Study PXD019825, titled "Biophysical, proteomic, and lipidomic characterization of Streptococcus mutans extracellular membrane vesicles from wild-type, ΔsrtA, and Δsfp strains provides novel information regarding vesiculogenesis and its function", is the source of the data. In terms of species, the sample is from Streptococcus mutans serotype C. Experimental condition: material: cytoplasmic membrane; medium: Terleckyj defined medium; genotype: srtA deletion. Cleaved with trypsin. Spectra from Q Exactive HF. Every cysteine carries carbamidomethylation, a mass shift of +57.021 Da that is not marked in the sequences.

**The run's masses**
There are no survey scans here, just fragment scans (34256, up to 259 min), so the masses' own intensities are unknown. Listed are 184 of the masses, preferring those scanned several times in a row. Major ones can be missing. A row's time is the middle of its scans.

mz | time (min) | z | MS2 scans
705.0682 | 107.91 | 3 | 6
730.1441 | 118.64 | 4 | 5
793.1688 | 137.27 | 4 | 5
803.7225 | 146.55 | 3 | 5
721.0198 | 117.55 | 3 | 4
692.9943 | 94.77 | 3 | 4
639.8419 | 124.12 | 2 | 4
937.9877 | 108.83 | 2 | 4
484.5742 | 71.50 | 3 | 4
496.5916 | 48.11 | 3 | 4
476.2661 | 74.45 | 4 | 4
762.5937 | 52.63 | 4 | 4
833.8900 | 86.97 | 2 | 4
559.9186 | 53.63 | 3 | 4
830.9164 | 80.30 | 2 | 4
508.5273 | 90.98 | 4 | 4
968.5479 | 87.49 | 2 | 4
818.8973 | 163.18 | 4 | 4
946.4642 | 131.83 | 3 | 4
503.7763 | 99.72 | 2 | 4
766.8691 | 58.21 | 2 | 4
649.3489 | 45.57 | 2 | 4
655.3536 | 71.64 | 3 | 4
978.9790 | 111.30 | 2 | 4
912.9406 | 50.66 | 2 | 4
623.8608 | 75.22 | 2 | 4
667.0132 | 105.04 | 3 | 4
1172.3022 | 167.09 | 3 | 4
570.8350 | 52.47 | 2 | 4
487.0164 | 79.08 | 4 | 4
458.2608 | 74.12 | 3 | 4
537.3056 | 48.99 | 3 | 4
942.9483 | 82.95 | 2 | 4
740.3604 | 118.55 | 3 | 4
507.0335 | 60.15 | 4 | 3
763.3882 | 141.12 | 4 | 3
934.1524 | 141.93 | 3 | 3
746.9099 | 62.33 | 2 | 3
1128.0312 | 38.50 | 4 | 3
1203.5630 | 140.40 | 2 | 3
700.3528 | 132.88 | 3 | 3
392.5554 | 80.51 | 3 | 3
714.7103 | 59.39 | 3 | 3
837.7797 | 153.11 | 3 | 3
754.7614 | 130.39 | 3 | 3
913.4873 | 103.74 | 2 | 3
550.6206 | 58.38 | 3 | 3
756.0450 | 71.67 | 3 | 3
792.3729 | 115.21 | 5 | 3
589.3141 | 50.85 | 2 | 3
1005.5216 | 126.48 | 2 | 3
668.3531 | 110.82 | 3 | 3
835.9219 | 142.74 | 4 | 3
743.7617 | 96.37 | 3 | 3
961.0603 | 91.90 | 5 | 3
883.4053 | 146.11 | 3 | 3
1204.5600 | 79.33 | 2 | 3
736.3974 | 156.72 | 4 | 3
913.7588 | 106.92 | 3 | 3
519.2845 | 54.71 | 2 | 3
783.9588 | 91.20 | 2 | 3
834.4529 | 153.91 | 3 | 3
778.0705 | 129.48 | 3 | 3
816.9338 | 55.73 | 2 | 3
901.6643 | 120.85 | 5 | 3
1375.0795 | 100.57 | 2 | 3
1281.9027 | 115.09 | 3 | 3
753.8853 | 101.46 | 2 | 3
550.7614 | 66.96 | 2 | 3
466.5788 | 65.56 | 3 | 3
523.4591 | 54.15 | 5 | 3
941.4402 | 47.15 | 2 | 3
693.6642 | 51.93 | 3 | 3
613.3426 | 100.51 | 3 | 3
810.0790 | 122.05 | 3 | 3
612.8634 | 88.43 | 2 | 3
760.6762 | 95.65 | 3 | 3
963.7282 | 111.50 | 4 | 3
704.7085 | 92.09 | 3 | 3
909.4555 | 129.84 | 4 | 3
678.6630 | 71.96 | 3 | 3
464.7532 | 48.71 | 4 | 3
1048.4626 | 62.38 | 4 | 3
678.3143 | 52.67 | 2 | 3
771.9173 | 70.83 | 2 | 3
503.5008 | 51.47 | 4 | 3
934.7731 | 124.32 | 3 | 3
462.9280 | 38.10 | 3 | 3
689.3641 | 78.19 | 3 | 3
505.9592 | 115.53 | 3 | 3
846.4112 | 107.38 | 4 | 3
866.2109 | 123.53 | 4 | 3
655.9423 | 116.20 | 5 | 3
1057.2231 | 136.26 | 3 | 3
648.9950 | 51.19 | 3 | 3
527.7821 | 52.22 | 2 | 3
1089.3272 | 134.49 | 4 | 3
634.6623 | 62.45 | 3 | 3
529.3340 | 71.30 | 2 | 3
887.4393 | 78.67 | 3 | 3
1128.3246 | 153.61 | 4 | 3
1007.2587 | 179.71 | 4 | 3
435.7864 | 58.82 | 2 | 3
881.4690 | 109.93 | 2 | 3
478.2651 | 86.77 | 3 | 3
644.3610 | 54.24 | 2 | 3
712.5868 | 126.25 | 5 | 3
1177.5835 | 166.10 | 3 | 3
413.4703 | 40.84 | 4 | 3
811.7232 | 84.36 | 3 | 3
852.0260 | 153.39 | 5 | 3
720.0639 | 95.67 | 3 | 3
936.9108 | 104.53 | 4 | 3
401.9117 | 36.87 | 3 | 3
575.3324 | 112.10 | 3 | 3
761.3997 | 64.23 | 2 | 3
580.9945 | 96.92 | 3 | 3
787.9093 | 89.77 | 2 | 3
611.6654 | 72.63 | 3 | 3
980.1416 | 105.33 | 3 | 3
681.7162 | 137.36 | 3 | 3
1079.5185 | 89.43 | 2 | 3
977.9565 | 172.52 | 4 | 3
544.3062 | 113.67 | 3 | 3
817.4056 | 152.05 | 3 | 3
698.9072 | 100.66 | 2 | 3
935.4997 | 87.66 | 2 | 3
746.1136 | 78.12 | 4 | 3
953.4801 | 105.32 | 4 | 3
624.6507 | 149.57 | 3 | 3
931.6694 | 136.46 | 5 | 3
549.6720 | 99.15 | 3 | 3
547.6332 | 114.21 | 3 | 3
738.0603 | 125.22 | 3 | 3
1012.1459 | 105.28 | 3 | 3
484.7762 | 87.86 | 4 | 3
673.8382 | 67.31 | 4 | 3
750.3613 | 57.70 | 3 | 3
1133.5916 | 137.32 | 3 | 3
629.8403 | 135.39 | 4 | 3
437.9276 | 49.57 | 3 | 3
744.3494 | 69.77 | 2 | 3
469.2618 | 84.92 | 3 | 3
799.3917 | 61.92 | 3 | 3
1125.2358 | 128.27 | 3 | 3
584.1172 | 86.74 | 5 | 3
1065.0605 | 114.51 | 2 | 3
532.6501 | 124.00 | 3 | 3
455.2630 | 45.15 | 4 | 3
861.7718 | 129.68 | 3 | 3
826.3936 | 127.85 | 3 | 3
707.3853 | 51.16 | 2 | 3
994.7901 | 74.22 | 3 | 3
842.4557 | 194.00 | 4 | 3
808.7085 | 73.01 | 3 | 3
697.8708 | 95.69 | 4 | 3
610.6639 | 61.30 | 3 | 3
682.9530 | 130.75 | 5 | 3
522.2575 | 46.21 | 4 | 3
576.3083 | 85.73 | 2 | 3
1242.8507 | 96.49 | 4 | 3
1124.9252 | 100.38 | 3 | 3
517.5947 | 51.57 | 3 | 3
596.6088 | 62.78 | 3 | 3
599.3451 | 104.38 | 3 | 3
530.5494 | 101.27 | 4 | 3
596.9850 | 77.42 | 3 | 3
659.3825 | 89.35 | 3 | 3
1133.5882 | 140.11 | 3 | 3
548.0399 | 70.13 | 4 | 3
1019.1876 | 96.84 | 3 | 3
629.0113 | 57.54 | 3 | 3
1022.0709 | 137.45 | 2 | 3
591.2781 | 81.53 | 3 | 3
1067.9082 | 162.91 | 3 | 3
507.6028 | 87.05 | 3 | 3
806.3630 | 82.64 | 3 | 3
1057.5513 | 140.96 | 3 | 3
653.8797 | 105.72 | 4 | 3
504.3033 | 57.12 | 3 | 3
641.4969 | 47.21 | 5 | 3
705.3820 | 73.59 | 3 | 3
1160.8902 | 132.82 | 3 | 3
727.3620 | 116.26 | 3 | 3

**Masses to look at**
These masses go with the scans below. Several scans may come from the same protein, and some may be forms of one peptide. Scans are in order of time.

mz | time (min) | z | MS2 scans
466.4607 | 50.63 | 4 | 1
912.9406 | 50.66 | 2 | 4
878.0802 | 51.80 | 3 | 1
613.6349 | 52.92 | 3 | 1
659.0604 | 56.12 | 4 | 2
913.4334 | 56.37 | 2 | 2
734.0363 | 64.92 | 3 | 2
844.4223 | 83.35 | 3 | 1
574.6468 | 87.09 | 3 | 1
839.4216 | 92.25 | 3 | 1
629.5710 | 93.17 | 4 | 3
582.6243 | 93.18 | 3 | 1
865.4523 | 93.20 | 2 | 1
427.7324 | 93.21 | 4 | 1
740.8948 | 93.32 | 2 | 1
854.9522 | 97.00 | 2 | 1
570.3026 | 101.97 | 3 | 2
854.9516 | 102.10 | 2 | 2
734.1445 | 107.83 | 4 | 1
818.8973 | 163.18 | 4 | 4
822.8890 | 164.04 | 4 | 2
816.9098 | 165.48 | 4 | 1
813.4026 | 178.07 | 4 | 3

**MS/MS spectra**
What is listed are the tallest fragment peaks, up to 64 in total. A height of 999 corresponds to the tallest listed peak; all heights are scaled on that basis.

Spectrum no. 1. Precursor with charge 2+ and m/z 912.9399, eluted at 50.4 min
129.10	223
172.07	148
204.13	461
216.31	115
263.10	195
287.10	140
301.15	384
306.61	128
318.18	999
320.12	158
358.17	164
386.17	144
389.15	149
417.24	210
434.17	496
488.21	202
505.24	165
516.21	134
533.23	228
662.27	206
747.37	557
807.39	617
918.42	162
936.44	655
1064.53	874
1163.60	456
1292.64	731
Top hit: FDGNVEVKEGGFEVNGK (prob. 0.99)
Protein: Glyceraldehyde-3-phosphate dehydrogenase (gapC, Q8DVV3)
Fragment ions: y1-18 129.10, y2 204.13, b2 263.10, int(DGN) 287.10, y3-17 301.15, y3 318.18, b3 320.12, int(DGNV) 386.17, y4 417.24, b4 434.17, a5 505.24, b5-17 516.21, b5 533.23, b6 662.27, y8 807.39, y9-18 918.42, y9 936.44, y10 1064.53, y11 1163.60, y12 1292.64

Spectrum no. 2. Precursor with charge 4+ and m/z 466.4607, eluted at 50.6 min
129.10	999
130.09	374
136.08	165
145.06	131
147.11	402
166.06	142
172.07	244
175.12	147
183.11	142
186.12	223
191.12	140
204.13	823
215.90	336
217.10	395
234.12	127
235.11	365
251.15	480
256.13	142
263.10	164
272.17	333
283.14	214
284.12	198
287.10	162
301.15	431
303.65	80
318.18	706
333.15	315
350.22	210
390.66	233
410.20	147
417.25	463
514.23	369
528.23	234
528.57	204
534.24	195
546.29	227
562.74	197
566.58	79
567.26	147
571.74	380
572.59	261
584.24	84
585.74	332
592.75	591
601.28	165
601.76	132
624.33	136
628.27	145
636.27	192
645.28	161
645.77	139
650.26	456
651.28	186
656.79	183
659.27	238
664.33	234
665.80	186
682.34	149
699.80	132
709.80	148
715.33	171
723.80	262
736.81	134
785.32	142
Relative to scan 1, this peptide measures about 37.95 Da heavier. The peaks in common include that scan's b2, y2, y3 and y4.
Top hit: FDGNVEVKEGGFEVNGK and a calcium ion in place of two protons (+37.947 Da), position not fixed by the fragments (prob. 0.90)
Protein: Glyceraldehyde-3-phosphate dehydrogenase (gapC, Q8DVV3)
Fragment ions: y1-18 129.10, y1-17 130.09, y1 147.11, y2-18 186.12, y2 204.13, a2 235.11, b2 263.10, int(DGN) 287.10, y3-17 301.15, y3 318.18, y4 417.25, y15^3 534.24, y5 546.29, y16^3 572.59, b11^2 585.74, y11^2 601.28, b12-18^2 650.26, y12-18^2 656.79, b12^2 659.27, y12^2 665.80, y13^2 715.33, b13^2 723.80

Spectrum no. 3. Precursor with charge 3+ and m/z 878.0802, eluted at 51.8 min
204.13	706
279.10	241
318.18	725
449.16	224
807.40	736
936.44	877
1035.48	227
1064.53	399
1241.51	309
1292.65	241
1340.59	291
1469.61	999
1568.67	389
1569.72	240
Against scan 1, the neutral mass is about 807.35 Da heavier. The peaks in common include scan 1's y2, y3, y8, y9, y10 and y12. Moved by the same mass: that scan's b4 to 1241.51 (b11 here), b5 to 1340.59 (b12 here), b6 to 1469.61 (b13 here).
Top hit: YDSTQGRFDGNVEVKEGGFEVNGK (prob. 0.90)
Protein: Glyceraldehyde-3-phosphate dehydrogenase (gapC, Q8DVV3)
Fragment ions: y2 204.13, b2 279.10, y3 318.18, b4-18 449.16, y8 807.40, y9 936.44, b19-17^2 1035.48, y10 1064.53, b11 1241.51, y12 1292.65, b12 1340.59, b13 1469.61

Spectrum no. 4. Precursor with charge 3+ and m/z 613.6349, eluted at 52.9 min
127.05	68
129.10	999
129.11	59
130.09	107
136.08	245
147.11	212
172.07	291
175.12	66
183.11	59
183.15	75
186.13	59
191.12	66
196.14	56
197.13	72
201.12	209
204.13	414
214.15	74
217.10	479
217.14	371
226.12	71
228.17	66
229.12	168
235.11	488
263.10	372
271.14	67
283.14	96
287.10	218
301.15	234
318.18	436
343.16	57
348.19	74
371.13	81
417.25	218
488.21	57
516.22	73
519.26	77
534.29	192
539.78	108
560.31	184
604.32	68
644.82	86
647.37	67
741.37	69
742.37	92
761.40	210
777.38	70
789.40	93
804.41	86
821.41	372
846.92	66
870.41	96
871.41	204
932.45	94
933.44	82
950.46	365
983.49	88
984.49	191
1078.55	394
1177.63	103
Relative to scan 1, this peptide measures about 14.02 Da heavier. Shared peaks include scan 1's b2, y2, y3 and y4. Shifted by that mass: that scan's y8 to 821.41, y9 to 950.46, y10 to 1078.55, y11 to 1177.63.
Top hit: FDGNVEVKEGGFE(me)VNGK (prob. 0.90)
Protein: Glyceraldehyde-3-phosphate dehydrogenase (gapC, Q8DVV3)
Fragment ions: y1-18 129.10, y1-17 130.09, y1 147.11, int(GN) 172.07, y2-18 186.13, int(VE-28) 201.12, y2 204.13, int(VK) 228.17, int(VE) 229.12, a2 235.11, b2 263.10, int(GNV) 271.14, int(DGN) 287.10, y3-17 301.15, y3 318.18, int(NVE) 343.16, y4 417.25, b5-17 516.22, y10^2 539.78, y5 560.31, y12-18^2 644.82, y8 821.41, y9-18 932.45, y9-17 933.44, y9 950.46, y10 1078.55, y11 1177.63

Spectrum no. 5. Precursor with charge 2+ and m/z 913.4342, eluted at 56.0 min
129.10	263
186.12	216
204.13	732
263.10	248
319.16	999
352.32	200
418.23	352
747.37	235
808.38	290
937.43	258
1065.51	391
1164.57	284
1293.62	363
Relative to scan 1, this peptide measures about 0.99 Da heavier. Recurring here: that scan's b2 and y2. Moved by the same mass: scan 1's y3 to 319.16, y4 to 418.23, y8 to 808.38, y9 to 937.43, y10 to 1065.51.
Top hit: FDGNVEVKEGGFEVN(deam)GK (prob. 0.99)
Protein: Glyceraldehyde-3-phosphate dehydrogenase (gapC, Q8DVV3)
Fragment ions: y1-18 129.10, y2-18 186.12, y2 204.13, b2 263.10, y3 319.16, y4 418.23, y8 808.38, y9 937.43, y10 1065.51, y11 1164.57, y12 1293.62

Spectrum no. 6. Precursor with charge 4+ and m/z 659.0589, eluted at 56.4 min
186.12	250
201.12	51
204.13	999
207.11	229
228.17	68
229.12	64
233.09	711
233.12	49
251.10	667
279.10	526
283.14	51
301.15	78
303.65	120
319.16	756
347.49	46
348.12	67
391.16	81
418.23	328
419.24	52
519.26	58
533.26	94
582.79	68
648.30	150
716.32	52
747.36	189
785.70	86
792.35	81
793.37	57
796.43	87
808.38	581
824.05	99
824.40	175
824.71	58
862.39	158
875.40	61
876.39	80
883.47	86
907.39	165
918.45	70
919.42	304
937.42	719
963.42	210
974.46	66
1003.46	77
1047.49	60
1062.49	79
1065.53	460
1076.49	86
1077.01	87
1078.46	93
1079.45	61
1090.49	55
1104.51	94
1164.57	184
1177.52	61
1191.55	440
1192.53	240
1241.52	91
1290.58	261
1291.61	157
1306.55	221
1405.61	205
Compared with scan 3, this peptide measures about 0.99 Da heavier. Recurring here: scan 3's b2, b11 and y2. Shifted by that mass: that scan's y3 to 319.16, y8 to 808.38, y9 to 937.42, y10 to 1065.53.
Top hit: YDSTQGRFDGNVEVKEGGFEVN(deam)GK (prob. 0.90)
Protein: Glyceraldehyde-3-phosphate dehydrogenase (gapC, Q8DVV3)
Fragment ions: y2-18 186.12, int(VE-28) 201.12, y2 204.13, int(VK) 228.17, int(VE) 229.12, a2 251.10, b2 279.10, y3-18 301.15, y3 319.16, b3-18 348.12, int(EGGF) 391.16, y4 418.23, y10^2 533.26, y11^2 582.79, y22^3 785.70, y8 808.38, y23^3 824.05, y9-18 919.42, y9 937.42, y10 1065.53, y11 1164.57, b11 1241.52

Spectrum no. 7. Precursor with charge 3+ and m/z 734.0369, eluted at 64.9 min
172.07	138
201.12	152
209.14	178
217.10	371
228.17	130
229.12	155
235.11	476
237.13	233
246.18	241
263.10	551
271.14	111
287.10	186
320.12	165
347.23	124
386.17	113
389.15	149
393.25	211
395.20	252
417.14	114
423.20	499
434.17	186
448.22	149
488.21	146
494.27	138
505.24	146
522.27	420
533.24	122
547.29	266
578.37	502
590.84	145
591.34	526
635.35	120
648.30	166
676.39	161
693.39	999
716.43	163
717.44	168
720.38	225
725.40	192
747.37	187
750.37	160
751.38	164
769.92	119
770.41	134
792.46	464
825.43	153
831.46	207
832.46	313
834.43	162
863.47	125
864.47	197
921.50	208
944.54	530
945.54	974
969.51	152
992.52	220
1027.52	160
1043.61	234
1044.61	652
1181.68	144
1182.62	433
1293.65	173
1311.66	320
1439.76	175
Relative to scan 5, this peptide measures about 374.24 Da heavier. Shared peaks include scan 5's b2. Moved by the same mass: scan 5's y2 to 578.37 (y5 here), y3 to 693.39 (y6 here), y4 to 792.46 (y7 here), y8 to 1182.62 (y11 here), y9 to 1311.66 (y12 here).
Top hit: FDGNVEVKEGGFEVN(deam)GKFVK (prob. 0.99)
Protein: Glyceraldehyde-3-phosphate dehydrogenase (gapC, Q8DVV3)
Fragment ions: y2-18 228.17, a2 235.11, y2 246.18, b2 263.10, int(GNV) 271.14, int(DGN) 287.10, b3 320.12, int(DGNV) 386.17, y3 393.25, b4-17 417.14, b4 434.17, int(N(deam)GKF) 448.22, a5 505.24, b5 533.24, y5 578.37, y6 693.39, y13^2 720.38, y14^2 769.92, y14^2 13C 770.41, y7 792.46, y15-18^2 825.43, y15^2 834.43, y8 921.50, y18^2 969.51, y11 1182.62, y12-18 1293.65, y12 1311.66, y13 1439.76

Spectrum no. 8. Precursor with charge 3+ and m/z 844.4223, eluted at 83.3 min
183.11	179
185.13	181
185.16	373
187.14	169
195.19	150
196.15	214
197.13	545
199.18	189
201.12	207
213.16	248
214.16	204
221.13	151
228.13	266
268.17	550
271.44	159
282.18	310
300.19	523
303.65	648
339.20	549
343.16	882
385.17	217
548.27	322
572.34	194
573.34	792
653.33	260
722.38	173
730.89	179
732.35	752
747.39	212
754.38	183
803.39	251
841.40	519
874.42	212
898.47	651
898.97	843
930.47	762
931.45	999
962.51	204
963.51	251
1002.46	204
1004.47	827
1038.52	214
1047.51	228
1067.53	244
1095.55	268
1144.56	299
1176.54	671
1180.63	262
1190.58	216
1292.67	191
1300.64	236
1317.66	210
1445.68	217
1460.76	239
Top hit: INDLTDPNM(ox)LAHLLKYDSTQGR (prob. 0.90)
Protein: Glyceraldehyde-3-phosphate dehydrogenase (gapC, Q8DVV3)
Fragment ions: b2 228.13, b3 343.16, y5 548.27, y16-64^2 898.47, y16-64^2 13C 898.97, y16^2 930.47, y18^2 1038.52, y9 1067.53, y10 1180.63, y11 1317.66

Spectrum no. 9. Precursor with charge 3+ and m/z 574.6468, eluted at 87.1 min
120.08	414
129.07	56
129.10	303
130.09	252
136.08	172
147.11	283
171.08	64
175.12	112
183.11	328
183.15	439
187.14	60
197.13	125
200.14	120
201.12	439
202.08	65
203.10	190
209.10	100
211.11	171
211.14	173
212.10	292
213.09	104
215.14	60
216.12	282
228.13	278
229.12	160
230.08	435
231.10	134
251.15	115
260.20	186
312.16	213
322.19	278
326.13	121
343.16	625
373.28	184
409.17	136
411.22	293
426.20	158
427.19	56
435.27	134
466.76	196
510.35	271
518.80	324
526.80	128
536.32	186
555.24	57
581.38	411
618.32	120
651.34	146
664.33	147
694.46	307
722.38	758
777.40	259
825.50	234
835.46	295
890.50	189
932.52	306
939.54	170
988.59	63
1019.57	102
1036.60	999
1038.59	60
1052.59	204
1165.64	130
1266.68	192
Top hit: no confident match

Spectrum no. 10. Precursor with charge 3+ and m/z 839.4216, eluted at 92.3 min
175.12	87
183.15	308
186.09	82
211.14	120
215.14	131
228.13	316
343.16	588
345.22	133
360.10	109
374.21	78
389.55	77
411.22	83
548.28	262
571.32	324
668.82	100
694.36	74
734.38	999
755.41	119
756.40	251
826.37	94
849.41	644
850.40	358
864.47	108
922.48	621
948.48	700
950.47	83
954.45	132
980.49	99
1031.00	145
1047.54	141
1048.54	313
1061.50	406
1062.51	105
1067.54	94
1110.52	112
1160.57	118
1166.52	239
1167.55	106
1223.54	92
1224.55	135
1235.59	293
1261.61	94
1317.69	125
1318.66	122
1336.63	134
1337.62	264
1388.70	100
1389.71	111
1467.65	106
Top hit: INDLTDPN(deam)MLAHLLKYDSTQGR (prob. 0.20) or INDLTDPNMLAHLLKYDSTQGR via the M+1 peak (prob. 0.20)
Either deamidation, or the instrument picked a heavier isotope.
Protein: Glyceraldehyde-3-phosphate dehydrogenase (gapC, Q8DVV3), if the peptide is right
Fragment ions, assuming the first: y1 175.12, b2 228.13, b3 343.16, y5 548.28, b12^2 668.82, y7 826.37, y8 954.45, y17^2 980.49, y18^2 1031.00, y9 1067.54, b10-18 1110.52, y11 1317.69, b12 1336.63

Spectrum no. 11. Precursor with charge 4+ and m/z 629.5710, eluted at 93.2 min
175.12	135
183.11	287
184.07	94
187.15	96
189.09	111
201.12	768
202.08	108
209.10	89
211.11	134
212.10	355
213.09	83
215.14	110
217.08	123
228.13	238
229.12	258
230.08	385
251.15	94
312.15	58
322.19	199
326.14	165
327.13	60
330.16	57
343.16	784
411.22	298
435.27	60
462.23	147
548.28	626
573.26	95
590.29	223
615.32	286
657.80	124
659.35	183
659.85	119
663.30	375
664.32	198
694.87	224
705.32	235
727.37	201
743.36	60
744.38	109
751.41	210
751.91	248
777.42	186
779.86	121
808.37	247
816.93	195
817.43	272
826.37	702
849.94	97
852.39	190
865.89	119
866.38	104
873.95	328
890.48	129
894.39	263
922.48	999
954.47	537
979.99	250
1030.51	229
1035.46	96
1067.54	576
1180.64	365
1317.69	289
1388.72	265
Against scan 8, the neutral mass is about 15.99 Da lighter. Shared peaks include scan 8's b2, b3, y5, y9, y10 and y11. Moved by the same mass, divided by the ion's charge: that scan's y16^2 to 922.48, y18^2 to 1030.51.
Top hit: INDLTDPNMLAHLLKYDSTQGR (prob. 0.99)
Protein: Glyceraldehyde-3-phosphate dehydrogenase (gapC, Q8DVV3)
Fragment ions: y1 175.12, int(LT-28) 187.15, int(ST) 189.09, int(DL-28) 201.12, int(ND-28) 202.08, int(AH) 209.10, b2-17 211.11, int(PN) 212.10, int(DP) 213.09, int(LT) 215.14, int(TD) 217.08, b2 228.13, int(DL) 229.12, int(ND) 230.08, int(HL) 251.15, int(DLT-18) 312.15, int(LAH) 322.19, b3-17 326.14, int(DPN) 327.13, int(DLT) 330.16, b3 343.16, int(LAHL) 435.27, y5 548.28, y16^3 615.32, y11^2 659.35, y6 663.30, y12^2 694.87, y13^2 751.41, y13^2 13C 751.91, y14^2 816.93, y7 826.37, b8-17 866.38, y15^2 873.95, y16^2 922.48, y8 954.47, y17^2 979.99, y18^2 1030.51, y9 1067.54, y10 1180.64, y11 1317.69, y12 1388.72

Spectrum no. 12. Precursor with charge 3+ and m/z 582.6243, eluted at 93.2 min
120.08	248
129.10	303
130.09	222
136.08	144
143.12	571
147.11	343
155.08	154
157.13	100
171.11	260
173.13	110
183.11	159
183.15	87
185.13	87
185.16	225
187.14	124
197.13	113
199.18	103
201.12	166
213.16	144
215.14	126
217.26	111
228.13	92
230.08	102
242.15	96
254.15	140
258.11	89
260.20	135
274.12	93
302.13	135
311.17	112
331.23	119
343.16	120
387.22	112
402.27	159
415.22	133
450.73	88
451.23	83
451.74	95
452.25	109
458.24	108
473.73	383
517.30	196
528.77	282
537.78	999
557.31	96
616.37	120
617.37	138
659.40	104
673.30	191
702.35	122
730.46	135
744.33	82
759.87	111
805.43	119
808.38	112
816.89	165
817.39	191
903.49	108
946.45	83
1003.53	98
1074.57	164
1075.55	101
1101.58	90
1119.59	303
Top hit: unidentified

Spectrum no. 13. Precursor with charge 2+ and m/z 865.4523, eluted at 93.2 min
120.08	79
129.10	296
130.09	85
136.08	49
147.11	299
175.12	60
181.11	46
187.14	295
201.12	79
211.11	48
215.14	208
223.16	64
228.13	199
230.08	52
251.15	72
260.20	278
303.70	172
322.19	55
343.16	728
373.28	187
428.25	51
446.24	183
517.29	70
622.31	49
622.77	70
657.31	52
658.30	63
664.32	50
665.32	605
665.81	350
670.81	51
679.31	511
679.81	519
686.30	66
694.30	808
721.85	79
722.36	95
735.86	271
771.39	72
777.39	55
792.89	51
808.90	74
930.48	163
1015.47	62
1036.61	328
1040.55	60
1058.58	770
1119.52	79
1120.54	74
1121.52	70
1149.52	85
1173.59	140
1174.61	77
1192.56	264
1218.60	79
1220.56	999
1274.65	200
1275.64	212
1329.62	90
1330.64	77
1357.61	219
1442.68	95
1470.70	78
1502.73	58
Top hit: INDLTDPNMLAHLLK, carrying a sodium ion in place of a proton (+21.982 Da) at an undetermined site (prob. 0.90)
Protein: Glyceraldehyde-3-phosphate dehydrogenase (gapC, Q8DVV3)
Fragment ions: y1-18 129.10, y1-17 130.09, y1 147.11, int(LT-28) 187.14, b2-17 211.11, int(LT) 215.14, int(HL-28) 223.16, b2 228.13, int(ND) 230.08, int(HL) 251.15, y2 260.20, int(LAH) 322.19, b3 343.16, y3 373.28, int(PNMLAH) 664.32, b12^2 679.31, b12^2 13C 679.81, b6 694.30, b13^2 735.86, y14^2 808.90, y9 1036.61, a10 1121.52, b10 1149.52, y10 1173.59, a11 1192.56, b11 1220.56, y11 1274.65, a12 1329.62, b12 1357.61, b13 1470.70

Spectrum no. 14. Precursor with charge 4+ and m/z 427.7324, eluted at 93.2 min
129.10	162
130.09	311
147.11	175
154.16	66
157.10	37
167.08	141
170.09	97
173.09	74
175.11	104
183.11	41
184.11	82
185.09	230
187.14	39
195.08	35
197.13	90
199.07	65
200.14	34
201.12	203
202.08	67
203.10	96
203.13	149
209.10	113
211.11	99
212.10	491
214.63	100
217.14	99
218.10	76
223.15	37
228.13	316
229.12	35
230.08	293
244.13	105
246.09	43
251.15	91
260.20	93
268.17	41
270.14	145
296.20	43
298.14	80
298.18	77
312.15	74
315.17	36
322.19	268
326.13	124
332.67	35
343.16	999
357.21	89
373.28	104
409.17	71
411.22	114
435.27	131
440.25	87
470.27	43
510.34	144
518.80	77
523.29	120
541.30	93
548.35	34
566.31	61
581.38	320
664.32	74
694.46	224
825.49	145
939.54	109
Relative to scan 13, this peptide measures about 21.99 Da lighter. Recurring here: scan 13's b2, b3, y1, y2 and y3.
Top hit: INDLTDPNMLAHLLK (prob. 0.99)
Protein: Glyceraldehyde-3-phosphate dehydrogenase (gapC, Q8DVV3)
Fragment ions: y1-18 129.10, y1-17 130.09, y1 147.11, int(PN-28) 184.11, y3^2 187.14, a2 200.14, int(DL-28) 201.12, int(ND-28) 202.08, int(AH) 209.10, b2-17 211.11, int(PN) 212.10, int(NM-28) 218.10, int(HL-28) 223.15, b2 228.13, int(DL) 229.12, int(ND) 230.08, int(NM) 246.09, int(HL) 251.15, y2 260.20, a3 315.17, int(LAH) 322.19, b3-17 326.13, b3 343.16, y3 373.28, int(LAHL) 435.27, y4 510.34, y9^2 518.80, y5 581.38, int(PNMLAH) 664.32, y6 694.46, y8 939.54

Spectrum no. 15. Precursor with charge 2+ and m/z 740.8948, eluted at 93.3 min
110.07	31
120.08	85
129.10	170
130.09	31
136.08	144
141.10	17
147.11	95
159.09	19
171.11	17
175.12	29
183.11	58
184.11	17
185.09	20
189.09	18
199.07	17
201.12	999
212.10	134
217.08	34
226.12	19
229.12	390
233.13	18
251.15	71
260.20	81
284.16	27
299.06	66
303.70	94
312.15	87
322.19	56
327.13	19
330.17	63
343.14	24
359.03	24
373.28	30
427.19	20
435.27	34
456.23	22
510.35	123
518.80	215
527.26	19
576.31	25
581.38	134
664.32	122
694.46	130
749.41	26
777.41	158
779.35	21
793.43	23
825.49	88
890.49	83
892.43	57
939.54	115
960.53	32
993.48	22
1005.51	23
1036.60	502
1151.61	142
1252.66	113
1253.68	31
Compared with scan 14, this peptide measures about 227.13 Da lighter. The peaks in common include scan 14's y1, y2, y3, y5, y6, y8 and y9^2.
Top hit: DLTDPNMLAHLLK (prob. 0.99)
Protein: Glyceraldehyde-3-phosphate dehydrogenase (gapC, Q8DVV3)
Fragment ions: immonium H 110.07, y1-18 129.10, y1-17 130.09, y1 147.11, int(PN-28) 184.11, int(TD-28) 189.09, int(TD-18) 199.07, a2 201.12, int(PN) 212.10, int(TD) 217.08, b2 229.12, int(HL) 251.15, y2 260.20, b3-18 312.15, int(LAH) 322.19, int(DPN) 327.13, b3 330.17, int(PNM) 343.14, y3 373.28, b4-18 427.19, int(LAHL) 435.27, y9^2 518.80, int(PNMLA) 527.26, y10^2 576.31, y5 581.38, int(PNMLAH) 664.32, y6 694.46, y7 825.49, y8 939.54, y9 1036.60, y10 1151.61, y11 1252.66

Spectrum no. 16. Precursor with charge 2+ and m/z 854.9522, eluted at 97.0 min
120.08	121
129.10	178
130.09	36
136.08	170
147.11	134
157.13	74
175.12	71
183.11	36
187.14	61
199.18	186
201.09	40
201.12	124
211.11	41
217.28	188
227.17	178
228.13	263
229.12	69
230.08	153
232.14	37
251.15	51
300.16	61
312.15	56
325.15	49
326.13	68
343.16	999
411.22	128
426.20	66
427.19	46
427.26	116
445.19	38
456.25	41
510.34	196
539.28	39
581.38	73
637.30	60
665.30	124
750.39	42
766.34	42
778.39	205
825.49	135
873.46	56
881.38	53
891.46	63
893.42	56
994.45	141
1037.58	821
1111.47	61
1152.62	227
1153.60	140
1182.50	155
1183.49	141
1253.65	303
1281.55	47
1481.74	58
Against scan 14, the neutral mass is about 0.99 Da heavier. Recurring here: scan 14's b2, b3, y1, y4 and y5.
Top hit: INDLTDPN(deam)MLAHLLK (prob. 0.98)
Protein: Glyceraldehyde-3-phosphate dehydrogenase (gapC, Q8DVV3)
Fragment ions: y1-18 129.10, y1-17 130.09, y1 147.11, int(LL-28) 199.18, int(DL-28) 201.12, b2-17 211.11, int(LL) 227.17, b2 228.13, int(DL) 229.12, int(ND) 230.08, int(HL) 251.15, b3-18 325.15, b3-17 326.13, b3 343.16, int(DLTD) 445.19, b4 456.25, y4 510.34, b5-18 539.28, y5 581.38, int(PN(deam)MLAH) 665.30, y7 825.49, y9 1037.58, y10 1152.62, y11 1253.65

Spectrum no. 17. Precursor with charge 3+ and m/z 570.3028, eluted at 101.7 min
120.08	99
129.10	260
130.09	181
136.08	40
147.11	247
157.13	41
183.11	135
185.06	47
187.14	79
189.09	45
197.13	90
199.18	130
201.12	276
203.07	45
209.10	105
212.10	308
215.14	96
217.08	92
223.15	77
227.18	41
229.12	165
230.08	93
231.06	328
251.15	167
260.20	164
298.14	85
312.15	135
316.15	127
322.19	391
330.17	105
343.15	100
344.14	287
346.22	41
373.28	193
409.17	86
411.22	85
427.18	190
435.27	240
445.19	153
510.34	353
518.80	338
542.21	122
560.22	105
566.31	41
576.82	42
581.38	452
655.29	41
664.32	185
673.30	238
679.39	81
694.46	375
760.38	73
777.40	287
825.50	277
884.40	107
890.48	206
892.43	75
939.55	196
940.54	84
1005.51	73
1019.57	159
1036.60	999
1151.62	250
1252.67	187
The same neutral mass as scan 16, at another charge, but 5 min later. A modification may sit on another residue here, which would move the fragments between the two sites. Recurring here: scan 16's y1, y4, y5 and y7.
Top hit: IN(deam)DLTDPNMLAHLLK (prob. 0.98)
Protein: Glyceraldehyde-3-phosphate dehydrogenase (gapC, Q8DVV3)
Fragment ions: y1-18 129.10, y1-17 130.09, y1 147.11, y3^2 187.14, int(TD-28) 189.09, int(LT-18) 197.13, int(LL-28) 199.18, a2 201.12, int(N(deam)D-28) 203.07, int(AH) 209.10, int(PN) 212.10, int(LT) 215.14, int(TD) 217.08, int(HL-28) 223.15, int(LL) 227.18, b2 229.12, int(N(deam)D) 231.06, int(HL) 251.15, y2 260.20, int(DLT-18) 312.15, a3 316.15, int(LAH) 322.19, int(DLT) 330.17, b3 344.14, y3 373.28, int(LAHL) 435.27, int(N(deam)DLT) 445.19, y4 510.34, y9^2 518.80, y5 581.38, b6-18 655.29, int(PNMLAH) 664.32, b6 673.30, y6 694.46, y7 825.50, b8 884.40, y8 939.55, y9-17 1019.57, y9 1036.60, y10 1151.62, y11 1252.67

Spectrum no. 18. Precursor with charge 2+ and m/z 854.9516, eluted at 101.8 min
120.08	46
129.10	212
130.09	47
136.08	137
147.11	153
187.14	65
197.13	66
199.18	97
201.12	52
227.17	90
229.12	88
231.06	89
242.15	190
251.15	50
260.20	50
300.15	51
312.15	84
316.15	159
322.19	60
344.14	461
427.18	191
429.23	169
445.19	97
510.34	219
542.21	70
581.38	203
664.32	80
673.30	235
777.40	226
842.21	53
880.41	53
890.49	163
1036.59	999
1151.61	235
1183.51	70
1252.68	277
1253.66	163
The same precursor as scan 16, but 5 min later. A modification may sit on another residue here, which would move the fragments between the two sites. The peaks in common include scan 16's y1, y4 and y5.
Top hit: IN(deam)DLTDPNMLAHLLK (prob. 0.95)
Protein: Glyceraldehyde-3-phosphate dehydrogenase (gapC, Q8DVV3)
Fragment ions: y1-18 129.10, y1-17 130.09, y1 147.11, int(LL-28) 199.18, a2 201.12, int(LL) 227.17, b2 229.12, int(N(deam)D) 231.06, int(HL) 251.15, y2 260.20, a3 316.15, int(LAH) 322.19, b3 344.14, int(N(deam)DLT) 445.19, y4 510.34, y5 581.38, int(PNMLAH) 664.32, b6 673.30, y9 1036.59, y10 1151.61, y11 1252.68

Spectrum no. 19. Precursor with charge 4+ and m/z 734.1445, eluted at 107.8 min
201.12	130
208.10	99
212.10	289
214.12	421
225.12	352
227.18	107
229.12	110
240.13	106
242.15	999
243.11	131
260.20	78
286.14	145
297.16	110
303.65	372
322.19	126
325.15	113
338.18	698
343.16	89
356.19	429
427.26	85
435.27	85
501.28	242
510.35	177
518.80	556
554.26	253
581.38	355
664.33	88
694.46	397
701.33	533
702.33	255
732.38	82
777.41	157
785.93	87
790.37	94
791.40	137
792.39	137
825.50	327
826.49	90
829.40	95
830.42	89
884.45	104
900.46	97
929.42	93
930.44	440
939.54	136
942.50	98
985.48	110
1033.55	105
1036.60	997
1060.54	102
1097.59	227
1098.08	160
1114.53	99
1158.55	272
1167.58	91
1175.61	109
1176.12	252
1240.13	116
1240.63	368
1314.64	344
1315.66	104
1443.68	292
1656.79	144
Top hit: IQNVEGVEVTRINDLTDPNMLAHLLK via the M+1 peak (prob. 0.60) or IQNVEGVEVTRIN(deam)DLTDPNMLAHLLK (prob. 0.25)
Either deamidation, or the instrument picked a heavier isotope.
Protein: Glyceraldehyde-3-phosphate dehydrogenase (gapC, Q8DVV3)
Fragment ions, assuming the first: int(VT) 201.12, int(PN) 212.10, int(NV) 214.12, b2-17 225.12, int(LL) 227.18, int(VE) 229.12, b2 242.15, int(QN) 243.11, y2 260.20, int(VEG) 286.14, int(LAH) 322.19, int(NVE-18) 325.15, b3-18 338.18, int(NVE) 343.16, b3 356.19, int(LAHL) 435.27, y9^2 518.80, y5 581.38, int(PNMLAH) 664.33, y6 694.46, y13-17^2 732.38, y7 825.50, y8 939.54, y9 1036.60, b21-18^2 1167.58

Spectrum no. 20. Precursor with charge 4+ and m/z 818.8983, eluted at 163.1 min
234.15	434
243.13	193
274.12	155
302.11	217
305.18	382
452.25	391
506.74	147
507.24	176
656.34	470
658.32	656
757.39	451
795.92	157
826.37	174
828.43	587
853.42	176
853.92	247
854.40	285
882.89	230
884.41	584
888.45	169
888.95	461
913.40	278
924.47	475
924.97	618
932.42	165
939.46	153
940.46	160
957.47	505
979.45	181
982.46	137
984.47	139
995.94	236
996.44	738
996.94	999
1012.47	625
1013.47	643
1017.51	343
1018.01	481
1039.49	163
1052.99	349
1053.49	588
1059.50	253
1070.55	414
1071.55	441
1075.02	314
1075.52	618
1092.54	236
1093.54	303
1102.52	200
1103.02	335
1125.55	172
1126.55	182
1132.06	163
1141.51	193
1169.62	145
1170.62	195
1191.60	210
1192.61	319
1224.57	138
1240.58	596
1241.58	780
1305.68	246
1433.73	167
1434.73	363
Top hit: VSAERDPEQIDWAADGVEIVLEATGFFASK plus a sodium ion in place of a proton (+21.982 Da), site not determined (prob. 0.90)
Protein: Glyceraldehyde-3-phosphate dehydrogenase (gapC, Q8DVV3)
Fragment ions: y2 234.15, y3 305.18, y4 452.25, b9^2 506.74, b9^2 13C 507.24, y6 656.34, b6 658.32, y7 757.39, y8 828.43, b8 884.41, y17^2 888.45, y9 979.45, b9 1012.47, b9 13C 1013.47, y10 1092.54, y10 13C 1093.54, b10 1125.55, b10 13C 1126.55, y11 1191.60, b11 1240.58, b11 13C 1241.58, y13 1433.73

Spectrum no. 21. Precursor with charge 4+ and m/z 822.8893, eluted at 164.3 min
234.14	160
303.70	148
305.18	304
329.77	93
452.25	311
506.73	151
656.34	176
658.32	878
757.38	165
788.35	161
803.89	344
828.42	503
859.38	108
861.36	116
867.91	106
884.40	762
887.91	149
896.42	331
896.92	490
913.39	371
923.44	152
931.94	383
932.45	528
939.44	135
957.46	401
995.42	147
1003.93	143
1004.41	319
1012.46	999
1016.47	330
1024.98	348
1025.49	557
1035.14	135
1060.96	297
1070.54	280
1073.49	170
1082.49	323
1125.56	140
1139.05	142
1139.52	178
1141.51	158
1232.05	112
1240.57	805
Compared with scan 20, this peptide measures about 15.96 Da heavier. Shared peaks include scan 20's b10, b11, y2, y3, y4, y6, y7 and y8. Moved by the same mass, divided by the ion's charge: scan 20's y17^2 to 896.42.
Top hit: VSAERDPEQIDWAADGVEIVLEATGFFASK plus a calcium ion in place of two protons (+37.947 Da), site not determined (prob. 0.90)
Protein: Glyceraldehyde-3-phosphate dehydrogenase (gapC, Q8DVV3)
Fragment ions: y2 234.14, y3 305.18, y4 452.25, b9^2 506.73, y6 656.34, b6 658.32, y7 757.38, y8 828.42, b15^2 861.36, b8 884.40, y17-17^2 887.91, y17^2 896.42, y17^2 13C 896.92, y18-17^2 923.44, y18^2 931.94, y18^2 13C 932.45, y9-18 939.44, y9 957.46, b18-17^2 995.42, b18^2 1003.93, b9 1012.46, y19-17^2 1016.47, y19^2 1024.98, y19^2 13C 1025.49, y10 1070.54, y20-18^2 1073.49, y20^2 1082.49, b10 1125.56, y21^2 1139.05, b11 1240.57

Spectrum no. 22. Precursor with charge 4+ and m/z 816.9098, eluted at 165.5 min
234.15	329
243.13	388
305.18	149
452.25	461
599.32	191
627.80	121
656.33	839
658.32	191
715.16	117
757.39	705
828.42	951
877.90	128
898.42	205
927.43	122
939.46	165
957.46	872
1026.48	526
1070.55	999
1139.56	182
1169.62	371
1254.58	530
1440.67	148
Relative to scan 20, the neutral mass is about 7.95 Da lighter. Shared peaks include scan 20's b6, y2, y3, y4, y6, y7 and y8.
Top hit: VSAERDPE(me)QIDWAADGVEIVLEATGFFASK (prob. 0.60) or VSAE(me)RDPEQIDWAADGVEIVLEATGFFASK (prob. 0.15) or VSAERD(me)PEQIDWAADGVEIVLEATGFFASK (prob. 0.10)
Localization is not certain.
Protein: Glyceraldehyde-3-phosphate dehydrogenase (gapC, Q8DVV3)
Fragment ions, assuming the first: y2 234.15, int(EI) 243.13, y3 305.18, y4 452.25, y5 599.32, b11^2 627.80, y6 656.33, b6 658.32, y7 757.39, y8 828.42, b16^2 877.90, b8 898.42, b17^2 927.43, y9-18 939.46, y9 957.46, b9 1026.48, y10 1070.55, b10 1139.56, y11 1169.62, b11 1254.58, b12 1440.67

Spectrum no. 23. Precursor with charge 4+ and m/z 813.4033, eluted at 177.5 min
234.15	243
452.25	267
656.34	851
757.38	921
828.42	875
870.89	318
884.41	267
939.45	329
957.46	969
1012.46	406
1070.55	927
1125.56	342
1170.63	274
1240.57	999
Relative to scan 20, this peptide measures about 21.98 Da lighter. Recurring here: that scan's b9, b10, b11, y2, y4, y6, y7 and y8. Moved by the same mass: scan 20's y9 to 957.46, y10 to 1070.55.
Top hit: VSAERDPEQIDWAADGVEIVLEATGFFASK (prob. 0.90)
Protein: Glyceraldehyde-3-phosphate dehydrogenase (gapC, Q8DVV3)
Fragment ions: y2 234.15, y4 452.25, y6 656.34, y7 757.38, y8 828.42, b16^2 870.89, b8 884.41, y9-18 939.45, y9 957.46, b9 1012.46, y10 1070.55, b10 1125.56, b11 1240.57

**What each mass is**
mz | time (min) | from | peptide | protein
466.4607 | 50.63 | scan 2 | FDGNVEVKEGGFEVNGK + a calcium ion in place of two protons (+37.947 Da) (site open) | gapC
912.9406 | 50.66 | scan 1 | FDGNVEVKEGGFEVNGK | gapC
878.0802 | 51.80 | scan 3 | YDSTQGRFDGNVEVKEGGFEVNGK | gapC
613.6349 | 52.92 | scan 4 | FDGNVEVKEGGFE(me)VNGK | gapC
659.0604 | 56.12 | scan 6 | YDSTQGRFDGNVEVKEGGFEVN(deam)GK | gapC
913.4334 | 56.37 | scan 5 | FDGNVEVKEGGFEVN(deam)GK | gapC
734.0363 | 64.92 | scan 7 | FDGNVEVKEGGFEVN(deam)GKFVK | gapC
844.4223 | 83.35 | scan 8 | INDLTDPNM(ox)LAHLLKYDSTQGR | gapC
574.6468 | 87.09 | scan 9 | not assigned | -
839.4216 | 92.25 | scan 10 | INDLTDPN(deam)MLAHLLKYDSTQGR (only a guess) | gapC, if the peptide is right
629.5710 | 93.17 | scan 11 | INDLTDPNMLAHLLKYDSTQGR | gapC
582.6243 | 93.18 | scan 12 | not assigned | -
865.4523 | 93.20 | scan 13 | INDLTDPNMLAHLLK and a sodium ion in place of a proton (+21.982 Da), position not fixed by the fragments | gapC
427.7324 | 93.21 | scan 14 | INDLTDPNMLAHLLK | gapC
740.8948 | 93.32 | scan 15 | DLTDPNMLAHLLK | gapC
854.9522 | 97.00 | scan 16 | INDLTDPN(deam)MLAHLLK | gapC
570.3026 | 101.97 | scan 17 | IN(deam)DLTDPNMLAHLLK | gapC
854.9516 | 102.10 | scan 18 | IN(deam)DLTDPNMLAHLLK | gapC
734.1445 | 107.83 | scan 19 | IQNVEGVEVTRINDLTDPNMLAHLLK via the M+1 peak (uncertain) | gapC
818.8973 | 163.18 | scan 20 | VSAERDPEQIDWAADGVEIVLEATGFFASK plus a sodium ion in place of a proton (+21.982 Da), site not determined | gapC
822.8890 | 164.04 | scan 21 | VSAERDPEQIDWAADGVEIVLEATGFFASK + a calcium ion in place of two protons (+37.947 Da) (site open) | gapC
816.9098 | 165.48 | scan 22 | VSAERDPE(me)QIDWAADGVEIVLEATGFFASK (site uncertain) | gapC
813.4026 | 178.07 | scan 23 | VSAERDPEQIDWAADGVEIVLEATGFFASK | gapC

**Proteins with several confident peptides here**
- Scans 1, 2, 3, 4, 5, 6, 7, 8, 11, 13, 14, 15, 16, 17, 18, 19, 20, 21, 22 and 23: 8 peptides of Glyceraldehyde-3-phosphate dehydrogenase (gapC, Q8DVV3). These scans cover residues 21-103 of its 337 residues. Scan 10 may belong here too.